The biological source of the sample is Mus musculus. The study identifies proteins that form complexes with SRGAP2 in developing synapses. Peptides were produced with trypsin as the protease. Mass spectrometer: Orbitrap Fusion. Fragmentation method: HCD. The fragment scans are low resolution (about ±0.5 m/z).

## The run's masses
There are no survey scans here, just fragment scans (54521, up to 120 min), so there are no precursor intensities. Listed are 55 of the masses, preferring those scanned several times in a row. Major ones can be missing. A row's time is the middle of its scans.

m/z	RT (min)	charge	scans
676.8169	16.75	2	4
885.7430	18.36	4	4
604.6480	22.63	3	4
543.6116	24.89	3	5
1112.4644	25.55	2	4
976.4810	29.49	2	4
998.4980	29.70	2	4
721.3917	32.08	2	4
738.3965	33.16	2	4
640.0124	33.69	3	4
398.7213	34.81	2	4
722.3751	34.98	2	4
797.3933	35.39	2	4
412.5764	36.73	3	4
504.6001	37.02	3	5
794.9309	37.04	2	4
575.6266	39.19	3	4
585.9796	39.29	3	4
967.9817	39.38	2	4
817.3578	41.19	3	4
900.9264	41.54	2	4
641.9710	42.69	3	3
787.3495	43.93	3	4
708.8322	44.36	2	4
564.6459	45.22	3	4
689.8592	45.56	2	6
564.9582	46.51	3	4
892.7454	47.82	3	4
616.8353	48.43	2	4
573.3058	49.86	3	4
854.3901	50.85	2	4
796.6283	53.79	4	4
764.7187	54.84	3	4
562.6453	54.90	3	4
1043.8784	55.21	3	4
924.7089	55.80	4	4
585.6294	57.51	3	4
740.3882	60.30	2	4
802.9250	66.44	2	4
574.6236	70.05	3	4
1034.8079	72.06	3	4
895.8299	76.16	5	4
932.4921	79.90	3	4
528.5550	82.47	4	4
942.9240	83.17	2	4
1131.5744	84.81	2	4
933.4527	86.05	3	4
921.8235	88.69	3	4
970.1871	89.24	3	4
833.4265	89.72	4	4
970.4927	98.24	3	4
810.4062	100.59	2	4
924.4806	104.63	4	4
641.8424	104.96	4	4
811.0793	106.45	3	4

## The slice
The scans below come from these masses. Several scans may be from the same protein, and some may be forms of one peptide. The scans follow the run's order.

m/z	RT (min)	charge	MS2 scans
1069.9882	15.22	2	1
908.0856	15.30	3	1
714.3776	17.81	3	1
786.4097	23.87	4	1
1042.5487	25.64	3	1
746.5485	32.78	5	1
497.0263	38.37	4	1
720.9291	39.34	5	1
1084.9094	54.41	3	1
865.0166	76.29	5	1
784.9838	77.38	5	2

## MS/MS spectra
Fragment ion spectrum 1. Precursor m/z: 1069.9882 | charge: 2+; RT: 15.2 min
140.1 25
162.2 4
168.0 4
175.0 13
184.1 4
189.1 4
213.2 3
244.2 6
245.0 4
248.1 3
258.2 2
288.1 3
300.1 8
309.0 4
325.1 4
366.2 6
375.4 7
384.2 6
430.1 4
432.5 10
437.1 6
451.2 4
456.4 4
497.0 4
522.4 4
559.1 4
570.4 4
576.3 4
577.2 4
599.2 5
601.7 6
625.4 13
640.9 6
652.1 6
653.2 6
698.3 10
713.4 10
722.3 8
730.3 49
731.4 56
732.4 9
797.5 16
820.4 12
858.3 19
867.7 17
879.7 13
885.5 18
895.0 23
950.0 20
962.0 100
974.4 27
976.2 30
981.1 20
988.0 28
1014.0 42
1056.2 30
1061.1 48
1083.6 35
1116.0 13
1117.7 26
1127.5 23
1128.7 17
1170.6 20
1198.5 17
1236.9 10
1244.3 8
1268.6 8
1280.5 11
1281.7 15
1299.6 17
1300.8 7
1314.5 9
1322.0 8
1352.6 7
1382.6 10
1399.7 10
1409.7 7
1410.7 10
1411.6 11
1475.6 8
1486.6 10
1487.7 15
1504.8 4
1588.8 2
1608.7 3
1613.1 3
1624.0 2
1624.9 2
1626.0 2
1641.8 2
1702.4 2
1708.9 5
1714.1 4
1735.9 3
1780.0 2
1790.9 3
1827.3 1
Identified fragments: 175.0: y(1)+ | 189.1: a(2)+ | 288.1: y(2)+ | 375.4: y(3)+ | 625.4: a(6)+ | 713.4: y(7)-NH3+ | 722.3: b(7)-H2O+ | 730.3: y(7)+ | 797.5: b(15)++ | 858.3: y(8)+ | 962.0: y(18)++ | 1056.2: b(10)+ | 1061.1: parent-H2O++ | 1083.6: y(10)+ | 1170.6: y(11)+ | 1281.7: b(12)+ or y(12)-NH3+ | 1382.6: y(13)-NH3+ | 1399.7: y(13)+ | 1409.7: b(13)+ | 1486.6: y(14)+
Best match: SEPSDHSTQSPQQPSNGSLR (prob. 0.99)
Protein: Tight junction protein 1 (Tjp1, P39447)

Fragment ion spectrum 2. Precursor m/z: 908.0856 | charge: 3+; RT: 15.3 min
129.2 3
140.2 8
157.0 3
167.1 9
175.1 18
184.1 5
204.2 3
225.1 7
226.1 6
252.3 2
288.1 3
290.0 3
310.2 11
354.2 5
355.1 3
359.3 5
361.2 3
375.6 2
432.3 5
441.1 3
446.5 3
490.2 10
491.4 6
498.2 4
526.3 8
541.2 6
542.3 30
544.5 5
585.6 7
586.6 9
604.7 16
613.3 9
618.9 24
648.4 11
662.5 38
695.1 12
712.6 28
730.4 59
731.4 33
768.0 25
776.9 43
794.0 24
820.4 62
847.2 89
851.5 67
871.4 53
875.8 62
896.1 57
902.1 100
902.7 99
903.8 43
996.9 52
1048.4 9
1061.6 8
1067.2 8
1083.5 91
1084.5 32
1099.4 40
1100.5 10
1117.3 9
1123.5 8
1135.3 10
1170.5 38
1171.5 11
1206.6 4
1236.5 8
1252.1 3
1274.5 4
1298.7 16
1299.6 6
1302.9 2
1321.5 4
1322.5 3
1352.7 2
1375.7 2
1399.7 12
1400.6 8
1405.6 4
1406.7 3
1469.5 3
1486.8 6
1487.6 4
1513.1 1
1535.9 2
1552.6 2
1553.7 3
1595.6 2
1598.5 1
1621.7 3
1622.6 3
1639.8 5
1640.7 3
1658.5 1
Against scan 1, the neutral mass is about 583.27 Da heavier. The peaks in common include scan 1's y(1)+, y(2)+, y(7)+, y(10)+, y(11)+, y(13)+ and y(14)+. Moved by the same mass: that scan's b(10)+ to 1639.8 (b(15)+ here).
Identified fragments: 167.1: b(2)-H2O+ | 175.1: y(1)+ | 288.1: y(2)+ | 432.3: y(4)+ | 542.3: y(10)++ or y(15)+++ | 618.9: b(11)++ | 662.5: b(12)++ | 712.6: b(13)++ | 730.4: y(7)+ | 731.4: y(7)+ isotope | 768.0: b(14)-H2O++ | 776.9: b(14)++ | 820.4: b(15)++ | 902.1: parent-H2O+++ | 996.9: b(18)++ | 1083.5: y(10)+ | 1084.5: y(10)+ isotope | 1099.4: b(10)+ | 1100.5: b(10)+ isotope | 1170.5: y(11)+ | 1171.5: y(11)+ isotope | 1236.5: b(11)+ | 1274.5: b(24)++ | 1298.7: y(12)+ | 1299.6: y(12)+ isotope | 1399.7: y(13)+ | 1400.6: y(13)+ isotope | 1486.8: y(14)+ | 1487.6: y(14)+ isotope | 1552.6: b(14)+ | 1621.7: b(15)-H2O+ | 1622.6: b(15)-NH3+ | 1639.8: b(15)+ | 1640.7: b(15)+ isotope
Best match: SPDQRSEPSDHSTQSPQQPSNGSLR (prob. 0.90)
Protein: Tight junction protein 1 (Tjp1, P39447)

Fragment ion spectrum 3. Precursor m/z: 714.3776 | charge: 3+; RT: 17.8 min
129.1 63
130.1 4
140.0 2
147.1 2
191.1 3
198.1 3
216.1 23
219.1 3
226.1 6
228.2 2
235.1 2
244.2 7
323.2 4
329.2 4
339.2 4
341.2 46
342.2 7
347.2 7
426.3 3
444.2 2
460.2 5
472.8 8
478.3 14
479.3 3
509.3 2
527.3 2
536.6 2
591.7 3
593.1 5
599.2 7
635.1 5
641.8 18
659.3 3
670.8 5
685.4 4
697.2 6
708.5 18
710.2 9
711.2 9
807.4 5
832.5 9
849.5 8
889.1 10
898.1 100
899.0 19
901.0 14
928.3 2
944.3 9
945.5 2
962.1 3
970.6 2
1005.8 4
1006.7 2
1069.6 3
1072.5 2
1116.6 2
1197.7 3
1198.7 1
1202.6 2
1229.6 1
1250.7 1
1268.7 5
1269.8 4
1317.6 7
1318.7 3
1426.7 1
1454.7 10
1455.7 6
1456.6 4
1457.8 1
Identified fragments: 129.1: y(1)-H2O+ | 147.1: y(1)+ | 191.1: a(2)+ | 219.1: b(2)+ | 226.1: y(2)-H2O+ | 244.2: y(2)+ | 323.2: y(3)-H2O+ | 329.2: b(3)-H2O+ | 341.2: y(3)+ | 347.2: b(3)+ | 426.3: b(4)-H2O+ | 444.2: b(4)+ | 460.2: y(4)-H2O+ | 472.8: y(8)++ | 478.3: y(4)+ | 479.3: y(4)+ isotope | 635.1: y(11)++ | 641.8: y(18)+++ | 807.4: y(7)+ | 832.5: b(16)++ | 849.5: y(16)++ | 889.1: y(17)-H2O++ | 898.1: y(17)++ | 901.0: b(17)++ | 944.3: y(8)+ | 945.5: y(8)+ isotope | 962.1: y(18)++ | 1005.8: y(19)++ | 1069.6: b(11)+ | 1072.5: y(9)+ | 1197.7: b(12)+ | 1198.7: b(12)+ isotope | 1268.7: y(11)+ | 1269.8: y(11)+ isotope
Best match: MSKPGAISTPVKHVDDHPPK (prob. 0.99)
Protein: Tight junction protein 1 (Tjp1, P39447)

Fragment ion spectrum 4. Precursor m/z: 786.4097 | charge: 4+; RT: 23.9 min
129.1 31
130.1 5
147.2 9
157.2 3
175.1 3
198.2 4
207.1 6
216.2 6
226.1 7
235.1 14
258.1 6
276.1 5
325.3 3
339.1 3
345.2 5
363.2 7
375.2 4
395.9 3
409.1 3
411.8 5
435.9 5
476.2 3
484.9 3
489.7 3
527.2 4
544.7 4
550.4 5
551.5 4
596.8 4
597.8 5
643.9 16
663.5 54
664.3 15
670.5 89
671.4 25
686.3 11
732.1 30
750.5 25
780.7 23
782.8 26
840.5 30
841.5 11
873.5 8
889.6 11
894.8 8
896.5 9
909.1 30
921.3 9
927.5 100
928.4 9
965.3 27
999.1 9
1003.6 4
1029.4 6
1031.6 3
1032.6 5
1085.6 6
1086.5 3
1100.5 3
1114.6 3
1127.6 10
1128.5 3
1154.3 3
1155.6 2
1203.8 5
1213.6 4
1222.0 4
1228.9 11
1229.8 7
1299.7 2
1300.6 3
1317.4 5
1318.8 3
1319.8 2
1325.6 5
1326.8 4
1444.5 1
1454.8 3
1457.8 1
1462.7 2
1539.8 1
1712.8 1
Identified fragments: 129.1: y(1)-H2O+ | 147.2: y(1)+ | 207.1: a(2)+ | 235.1: b(2)+ | 276.1: y(2)+ | 345.2: b(3)-H2O+ | 363.2: b(3)+ | 375.2: y(3)+ | 476.2: y(4)+ | 643.9: y(17)+++ | 663.5: y(12)++ | 780.7: y(14)-H2O++ | 782.8: b(15)++ | 840.5: b(16)++ | 889.6: b(9)+ | 896.5: y(16)++ | 909.1: b(17)++ | 927.5: y(26)+++ | 965.3: y(17)++ | 999.1: y(28)+++ | 1003.6: y(9)+ | 1029.4: y(18)++ | 1085.6: b(11)+ | 1086.5: b(11)+ isotope | 1213.6: b(12)+ | 1228.9: y(11)+ | 1229.8: y(11)+ isotope
Best match: M(ox)SKPGAISTPVKHVDDHPPKAVEEVTVEK isolated at M+1 (prob. 0.99)
Protein: Tight junction protein 1 (Tjp1, P39447)

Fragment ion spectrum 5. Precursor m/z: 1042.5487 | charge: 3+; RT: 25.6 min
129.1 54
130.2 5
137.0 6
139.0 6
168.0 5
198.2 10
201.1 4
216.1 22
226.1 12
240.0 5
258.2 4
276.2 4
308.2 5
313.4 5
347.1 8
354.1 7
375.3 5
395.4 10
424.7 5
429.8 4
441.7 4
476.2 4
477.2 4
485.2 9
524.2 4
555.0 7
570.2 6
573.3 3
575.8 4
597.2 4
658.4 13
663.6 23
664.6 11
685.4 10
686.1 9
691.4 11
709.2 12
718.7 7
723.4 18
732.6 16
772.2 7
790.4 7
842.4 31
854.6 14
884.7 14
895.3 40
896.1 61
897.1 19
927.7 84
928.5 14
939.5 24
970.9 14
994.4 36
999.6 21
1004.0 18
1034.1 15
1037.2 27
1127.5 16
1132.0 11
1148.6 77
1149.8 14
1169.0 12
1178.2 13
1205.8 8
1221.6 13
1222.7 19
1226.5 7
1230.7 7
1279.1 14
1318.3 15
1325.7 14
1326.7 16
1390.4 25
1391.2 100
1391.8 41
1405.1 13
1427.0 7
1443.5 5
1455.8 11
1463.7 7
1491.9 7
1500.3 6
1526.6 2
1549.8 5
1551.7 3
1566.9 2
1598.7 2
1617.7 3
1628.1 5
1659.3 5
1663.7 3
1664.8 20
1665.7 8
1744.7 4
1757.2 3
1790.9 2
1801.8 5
Compared with scan 3, the neutral mass is about 984.51 Da heavier. The peaks in common include scan 3's b(3)+. Shifted by that mass, divided by the ion's charge: that scan's y(11)++ to 1127.5 (y(20)++ here), y(17)++ to 1390.4 (y(26)++ here).
Identified fragments: 129.1: y(1)-H2O+ | 201.1: b(2)-H2O+ | 258.2: y(2)-H2O+ | 276.2: y(2)+ | 347.1: b(3)+ | 375.3: y(3)+ | 476.2: y(4)+ | 663.6: y(12)++ | 685.4: b(7)+ | 772.2: b(8)+ | 895.3: y(25)+++ | 896.1: y(16)++ | 927.7: y(26)+++ | 1127.5: y(20)++ | 1325.7: y(12)+ or b(25)++ | 1390.4: y(26)++ | 1663.7: b(16)+
Best match: MSKPGAISTPVKHVDDHPPKAVEEVTVEK (prob. 0.90)
Protein: Tight junction protein 1 (Tjp1, P39447)

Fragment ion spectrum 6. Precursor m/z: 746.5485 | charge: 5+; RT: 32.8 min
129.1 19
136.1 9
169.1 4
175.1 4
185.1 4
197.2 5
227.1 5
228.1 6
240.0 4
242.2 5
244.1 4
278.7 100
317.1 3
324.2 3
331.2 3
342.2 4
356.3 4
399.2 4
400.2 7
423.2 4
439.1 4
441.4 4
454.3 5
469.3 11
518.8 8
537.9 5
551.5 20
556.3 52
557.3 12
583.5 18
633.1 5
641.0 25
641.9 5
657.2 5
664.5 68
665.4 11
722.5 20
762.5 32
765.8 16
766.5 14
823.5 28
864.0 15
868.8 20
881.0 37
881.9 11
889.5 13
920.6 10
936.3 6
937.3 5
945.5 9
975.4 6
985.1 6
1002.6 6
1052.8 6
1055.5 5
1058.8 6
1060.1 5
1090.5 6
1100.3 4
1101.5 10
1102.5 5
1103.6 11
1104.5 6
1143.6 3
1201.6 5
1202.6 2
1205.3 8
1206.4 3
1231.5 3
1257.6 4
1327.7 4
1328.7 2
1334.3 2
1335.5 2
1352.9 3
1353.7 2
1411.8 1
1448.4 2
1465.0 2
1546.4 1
Identified fragments: 136.1: imm Y | 175.1: y(1)+ | 228.1: b(2)+ | 278.7: y(5)++ | 356.3: b(3)+ | 454.3: y(8)++ | 469.3: b(4)+ | 518.8: y(9)++ | 551.5: b(10)++ | 556.3: y(5)+ | 557.3: y(5)+ isotope | 583.5: y(10)++ | 641.0: y(11)++ | 664.5: b(12)++ | 722.5: y(12)++ | 762.5: b(14)++ | 765.8: y(13)++ | 823.5: y(14)++ | 881.0: y(15)++ | 889.5: b(8)+ | 920.6: b(17)++ | 945.5: y(16)++ | 985.1: b(18)++ | 1002.6: y(17)++ | 1060.1: y(18)++ | 1101.5: b(10)+ | 1102.5: b(10)+ isotope | 1103.6: y(19)++ | 1143.6: b(21)++ | 1201.6: y(21)++ | 1327.7: b(12)+ | 1328.7: b(12)+ isotope
Best match: KVQIPVSHPDPEPVSDNEDDSYDEEVHDPRAGR (prob. 0.99)
Protein: Tight junction protein 1 (Tjp1, P39447)

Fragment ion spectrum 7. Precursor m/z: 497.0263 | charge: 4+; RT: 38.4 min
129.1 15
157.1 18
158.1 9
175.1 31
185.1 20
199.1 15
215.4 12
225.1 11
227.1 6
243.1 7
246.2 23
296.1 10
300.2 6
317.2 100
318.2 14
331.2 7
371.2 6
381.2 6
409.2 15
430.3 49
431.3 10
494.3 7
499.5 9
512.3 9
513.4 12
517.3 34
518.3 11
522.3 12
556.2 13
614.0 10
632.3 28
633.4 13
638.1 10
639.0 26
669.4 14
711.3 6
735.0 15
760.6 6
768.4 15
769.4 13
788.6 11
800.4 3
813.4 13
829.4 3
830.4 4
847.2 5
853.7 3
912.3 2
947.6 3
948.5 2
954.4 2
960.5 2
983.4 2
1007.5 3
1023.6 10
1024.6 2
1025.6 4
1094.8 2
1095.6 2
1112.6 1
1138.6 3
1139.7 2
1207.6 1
Identified fragments: 157.1: y(1)-H2O+ or a(2)+ | 175.1: y(1)+ | 185.1: b(2)+ | 246.2: y(2)+ | 300.2: y(3)-NH3+ | 317.2: y(3)+ | 409.2: b(4)+ | 430.3: y(4)+ | 431.3: y(4)+ isotope | 494.3: a(5)+ | 513.4: b(9)++ | 517.3: y(5)+ | 518.3: y(5)+ isotope | 522.3: b(5)+ | 632.3: y(6)+ | 633.4: y(6)+ isotope | 669.4: b(6)+ | 735.0: b(13)++ | 760.6: y(7)+ | 768.4: b(7)+ | 829.4: y(8)-H2O+ | 830.4: y(8)-NH3+ | 960.5: y(9)+ | 1007.5: b(9)-H2O+ | 1025.6: b(9)+ | 1138.6: b(10)+ | 1139.7: b(10)+ isotope | 1207.6: b(11)-H2O+
Best match: LASHIFVKEISQDSLAAR (prob. 0.99)
Protein: Tight junction protein 1 (Tjp1, P39447)

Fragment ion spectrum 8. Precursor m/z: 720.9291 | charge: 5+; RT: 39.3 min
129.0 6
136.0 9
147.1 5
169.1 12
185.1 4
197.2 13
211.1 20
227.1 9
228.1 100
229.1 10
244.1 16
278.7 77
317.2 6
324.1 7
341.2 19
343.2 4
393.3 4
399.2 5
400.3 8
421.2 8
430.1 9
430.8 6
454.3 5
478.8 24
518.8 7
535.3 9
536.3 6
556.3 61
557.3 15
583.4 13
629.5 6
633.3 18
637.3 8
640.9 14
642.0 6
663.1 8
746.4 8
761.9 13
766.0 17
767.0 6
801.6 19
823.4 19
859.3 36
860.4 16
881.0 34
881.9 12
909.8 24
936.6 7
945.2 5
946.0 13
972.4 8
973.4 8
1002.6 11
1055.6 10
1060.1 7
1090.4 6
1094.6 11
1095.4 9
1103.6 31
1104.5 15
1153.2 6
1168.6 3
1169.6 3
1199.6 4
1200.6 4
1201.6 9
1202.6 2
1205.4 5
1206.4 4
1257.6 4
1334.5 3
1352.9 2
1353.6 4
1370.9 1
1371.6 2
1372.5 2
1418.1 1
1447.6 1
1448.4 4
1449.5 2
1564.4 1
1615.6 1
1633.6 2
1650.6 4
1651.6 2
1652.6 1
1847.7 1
Against scan 6, this peptide measures about 128.10 Da lighter. Recurring here: that scan's y(11)++, y(13)++, y(14)++, y(15)++, y(17)++, y(18)++, y(19)++ and y(21)++. Shifted by that mass: that scan's b(3)+ to 228.1 (b(2)+ here), b(4)+ to 341.2 (b(3)+ here), b(12)+ to 1199.6 (b(11)+ here).
Identified fragments: 136.0: imm Y | 211.1: b(2)-NH3+ | 228.1: b(2)+ | 278.7: y(5)++ | 324.1: b(3)-NH3+ | 341.2: b(3)+ | 421.2: b(4)-NH3+ | 430.1: b(8)++ | 454.3: y(8)++ | 518.8: y(9)++ | 556.3: y(5)+ | 557.3: y(5)+ isotope | 583.4: y(10)++ | 640.9: y(11)++ | 766.0: y(13)++ | 801.6: y(21)+++ | 823.4: y(14)++ | 881.0: y(15)++ | 936.6: y(16)-H2O++ | 1002.6: y(17)++ | 1060.1: y(18)++ | 1103.6: y(19)++ | 1153.2: y(20)++ | 1199.6: b(11)+ | 1201.6: y(21)++
Best match: VQIPVSHPDPEPVSDNEDDSYDEEVHDPRAGR (prob. 0.99)
Protein: Tight junction protein 1 (Tjp1, P39447)

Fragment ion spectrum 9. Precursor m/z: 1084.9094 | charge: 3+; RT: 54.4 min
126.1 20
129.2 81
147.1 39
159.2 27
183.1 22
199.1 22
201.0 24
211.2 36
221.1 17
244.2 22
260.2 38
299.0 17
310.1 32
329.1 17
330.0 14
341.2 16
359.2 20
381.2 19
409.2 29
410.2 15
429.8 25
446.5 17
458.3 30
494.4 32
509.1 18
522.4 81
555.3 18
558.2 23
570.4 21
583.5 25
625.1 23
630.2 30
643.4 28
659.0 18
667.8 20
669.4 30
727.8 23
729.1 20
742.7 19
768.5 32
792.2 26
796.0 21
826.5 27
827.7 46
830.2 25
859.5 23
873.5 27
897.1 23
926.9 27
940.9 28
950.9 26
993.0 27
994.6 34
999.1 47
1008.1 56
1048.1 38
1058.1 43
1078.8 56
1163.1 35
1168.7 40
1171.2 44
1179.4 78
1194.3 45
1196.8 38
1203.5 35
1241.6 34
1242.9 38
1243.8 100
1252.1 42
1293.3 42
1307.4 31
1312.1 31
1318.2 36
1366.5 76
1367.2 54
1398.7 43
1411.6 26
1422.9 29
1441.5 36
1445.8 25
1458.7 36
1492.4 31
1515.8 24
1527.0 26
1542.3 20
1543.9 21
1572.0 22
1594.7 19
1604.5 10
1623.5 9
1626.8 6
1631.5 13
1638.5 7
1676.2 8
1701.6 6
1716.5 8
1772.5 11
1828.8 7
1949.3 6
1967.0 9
Relative to scan 7, this peptide measures about 1267.63 Da heavier. Shared peaks include that scan's b(4)+, b(5)+, b(6)+ and b(7)+.
Identified fragments: 129.2: y(1)-H2O+ | 147.1: y(1)+ | 244.2: a(3)+ | 260.2: y(2)+ | 341.2: y(3)-H2O+ | 359.2: y(3)+ | 381.2: a(4)+ | 409.2: b(4)+ | 458.3: y(4)+ | 522.4: b(5)+ | 555.3: y(5)-H2O+ | 630.2: y(6)+ | 669.4: b(6)+ | 768.5: b(7)+ | 897.1: b(17)-H2O++ | 950.9: y(18)++ | 994.6: y(27)+++ | 1058.1: y(20)++ | 1179.4: y(22)++ | 1242.9: y(23)++ | 1312.1: b(24)++ | 1366.5: y(25)++ | 1398.7: b(26)++ | 1422.9: y(26)++ | 1949.3: b(18)-H2O+ | 1967.0: b(18)+
Best match: LASHIFVKEISQDSLAARDGNIQEGDVVLK (prob. 0.98)
Protein: Tight junction protein 1 (Tjp1, P39447)

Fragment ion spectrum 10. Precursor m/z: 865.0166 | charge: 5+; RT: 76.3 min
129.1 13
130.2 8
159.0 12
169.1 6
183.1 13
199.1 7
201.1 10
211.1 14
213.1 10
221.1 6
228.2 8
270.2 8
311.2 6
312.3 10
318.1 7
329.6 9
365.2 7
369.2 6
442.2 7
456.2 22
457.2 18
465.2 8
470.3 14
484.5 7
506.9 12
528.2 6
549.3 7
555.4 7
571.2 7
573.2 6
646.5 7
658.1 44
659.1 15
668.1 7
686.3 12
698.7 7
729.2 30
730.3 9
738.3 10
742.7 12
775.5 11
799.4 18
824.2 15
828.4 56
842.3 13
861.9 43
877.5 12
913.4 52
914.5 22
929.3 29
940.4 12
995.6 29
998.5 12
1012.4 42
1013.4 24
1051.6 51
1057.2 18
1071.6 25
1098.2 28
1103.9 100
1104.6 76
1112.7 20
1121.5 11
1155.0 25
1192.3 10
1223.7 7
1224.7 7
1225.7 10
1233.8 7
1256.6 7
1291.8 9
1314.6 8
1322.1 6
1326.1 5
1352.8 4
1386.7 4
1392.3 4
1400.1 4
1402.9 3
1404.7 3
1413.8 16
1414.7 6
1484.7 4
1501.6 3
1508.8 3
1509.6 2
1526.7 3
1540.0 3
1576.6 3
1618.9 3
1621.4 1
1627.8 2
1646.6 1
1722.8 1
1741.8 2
Identified fragments: 201.1: b(3)++ | 329.6: y(6)++ | 365.2: y(7)++ | 456.2: y(4)+ | 465.2: y(9)++ | 506.9: b(9)++ | 555.4: b(10)++ | 571.2: y(5)+ | 573.2: b(5)+ | 658.1: y(6)+ | 659.1: y(6)+ isotope | 686.3: b(6)+ | 729.2: y(7)+ | 730.3: y(7)+ isotope | 799.4: b(7)+ | 842.3: y(8)+ | 913.4: b(8)+ | 914.5: b(8)+ isotope | 929.3: y(9)+ | 995.6: y(28)+++ | 1012.4: b(9)+ | 1013.4: b(9)+ isotope | 1051.6: y(19)++ | 1071.6: y(30)+++ | 1103.9: y(31)+++ | 1291.8: y(24)++ | 1386.7: y(13)+ | 1576.6: b(29)++
Best match: DERATLLNVPDLSDSIHSANASERDDISEIQSLASDHSGR (prob. 0.99)
Protein: Tight junction protein 1 (Tjp1, P39447)

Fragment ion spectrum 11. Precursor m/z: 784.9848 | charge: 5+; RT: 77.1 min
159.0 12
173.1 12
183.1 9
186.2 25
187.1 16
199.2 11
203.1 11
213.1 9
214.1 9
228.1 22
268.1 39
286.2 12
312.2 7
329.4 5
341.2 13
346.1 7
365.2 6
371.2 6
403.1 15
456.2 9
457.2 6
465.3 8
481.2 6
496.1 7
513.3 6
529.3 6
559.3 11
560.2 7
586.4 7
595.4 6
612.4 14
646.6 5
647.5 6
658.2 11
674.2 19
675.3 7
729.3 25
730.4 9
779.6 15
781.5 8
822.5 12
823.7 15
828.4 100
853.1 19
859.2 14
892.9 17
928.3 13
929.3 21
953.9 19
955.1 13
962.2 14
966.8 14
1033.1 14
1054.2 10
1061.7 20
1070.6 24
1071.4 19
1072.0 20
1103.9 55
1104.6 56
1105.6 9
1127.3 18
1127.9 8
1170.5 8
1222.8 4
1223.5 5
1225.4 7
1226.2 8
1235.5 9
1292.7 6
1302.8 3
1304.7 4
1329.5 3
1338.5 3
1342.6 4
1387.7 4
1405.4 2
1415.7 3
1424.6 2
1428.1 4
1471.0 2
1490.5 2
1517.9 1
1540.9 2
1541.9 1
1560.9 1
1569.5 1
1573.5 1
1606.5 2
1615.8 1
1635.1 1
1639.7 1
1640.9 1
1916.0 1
Relative to scan 10, this peptide measures about 400.16 Da lighter. Recurring here: scan 10's y(4)+, y(6)+, y(7)+, y(7)++, y(9)+, y(9)++ and y(31)+++. Moved by the same mass: scan 10's b(5)+ to 173.1 (b(2)+ here), b(6)+ to 286.2 (b(3)+ here), b(8)+ to 513.3 (b(5)+ here), b(9)+ to 612.4 (b(6)+ here).
Identified fragments: 173.1: b(2)+ | 214.1: y(2)-H2O+ | 268.1: b(3)-H2O+ | 286.2: b(3)+ | 365.2: y(7)++ | 371.2: a(4)+ | 456.2: y(4)+ | 465.3: y(9)++ | 513.3: b(5)+ | 529.3: y(10)++ | 595.4: b(6)-NH3+ | 612.4: b(6)+ | 658.2: y(6)+ | 729.3: y(7)+ | 730.4: y(7)+ isotope | 781.5: parent-H2O^5 | 928.3: y(26)+++ | 929.3: y(9)+ | 953.9: b(19)++ | 966.8: y(27)+++ | 1103.9: y(31)+++ | 1170.5: y(11)+ | 1223.5: y(23)++ | 1302.8: b(25)-H2O++
Best match: ATLLNVPDLSDSIHSANASERDDISEIQSLASDHSGR (prob. 0.99)
Protein: Tight junction protein 1 (Tjp1, P39447)

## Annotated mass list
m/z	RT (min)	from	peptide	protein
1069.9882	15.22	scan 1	SEPSDHSTQSPQQPSNGSLR	Tjp1
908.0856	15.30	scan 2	SPDQRSEPSDHSTQSPQQPSNGSLR	Tjp1
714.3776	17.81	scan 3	MSKPGAISTPVKHVDDHPPK	Tjp1
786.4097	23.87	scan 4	M(ox)SKPGAISTPVKHVDDHPPKAVEEVTVEK isolated at M+1	Tjp1
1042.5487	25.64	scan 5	MSKPGAISTPVKHVDDHPPKAVEEVTVEK	Tjp1
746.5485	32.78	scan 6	KVQIPVSHPDPEPVSDNEDDSYDEEVHDPRAGR	Tjp1
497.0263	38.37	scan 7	LASHIFVKEISQDSLAAR	Tjp1
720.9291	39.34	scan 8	VQIPVSHPDPEPVSDNEDDSYDEEVHDPRAGR	Tjp1
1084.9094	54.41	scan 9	LASHIFVKEISQDSLAARDGNIQEGDVVLK	Tjp1
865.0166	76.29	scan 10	DERATLLNVPDLSDSIHSANASERDDISEIQSLASDHSGR	Tjp1
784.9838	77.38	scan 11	ATLLNVPDLSDSIHSANASERDDISEIQSLASDHSGR	Tjp1

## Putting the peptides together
- Scans 1, 2, 3, 4, 5, 6, 7, 8, 9, 10 and 11: 10 peptides of Tight junction protein 1 (Tjp1, P39447). These scans cover residues 111-143, 202-231, 263-302, 315-339 and 346-374 of its 1745 residues.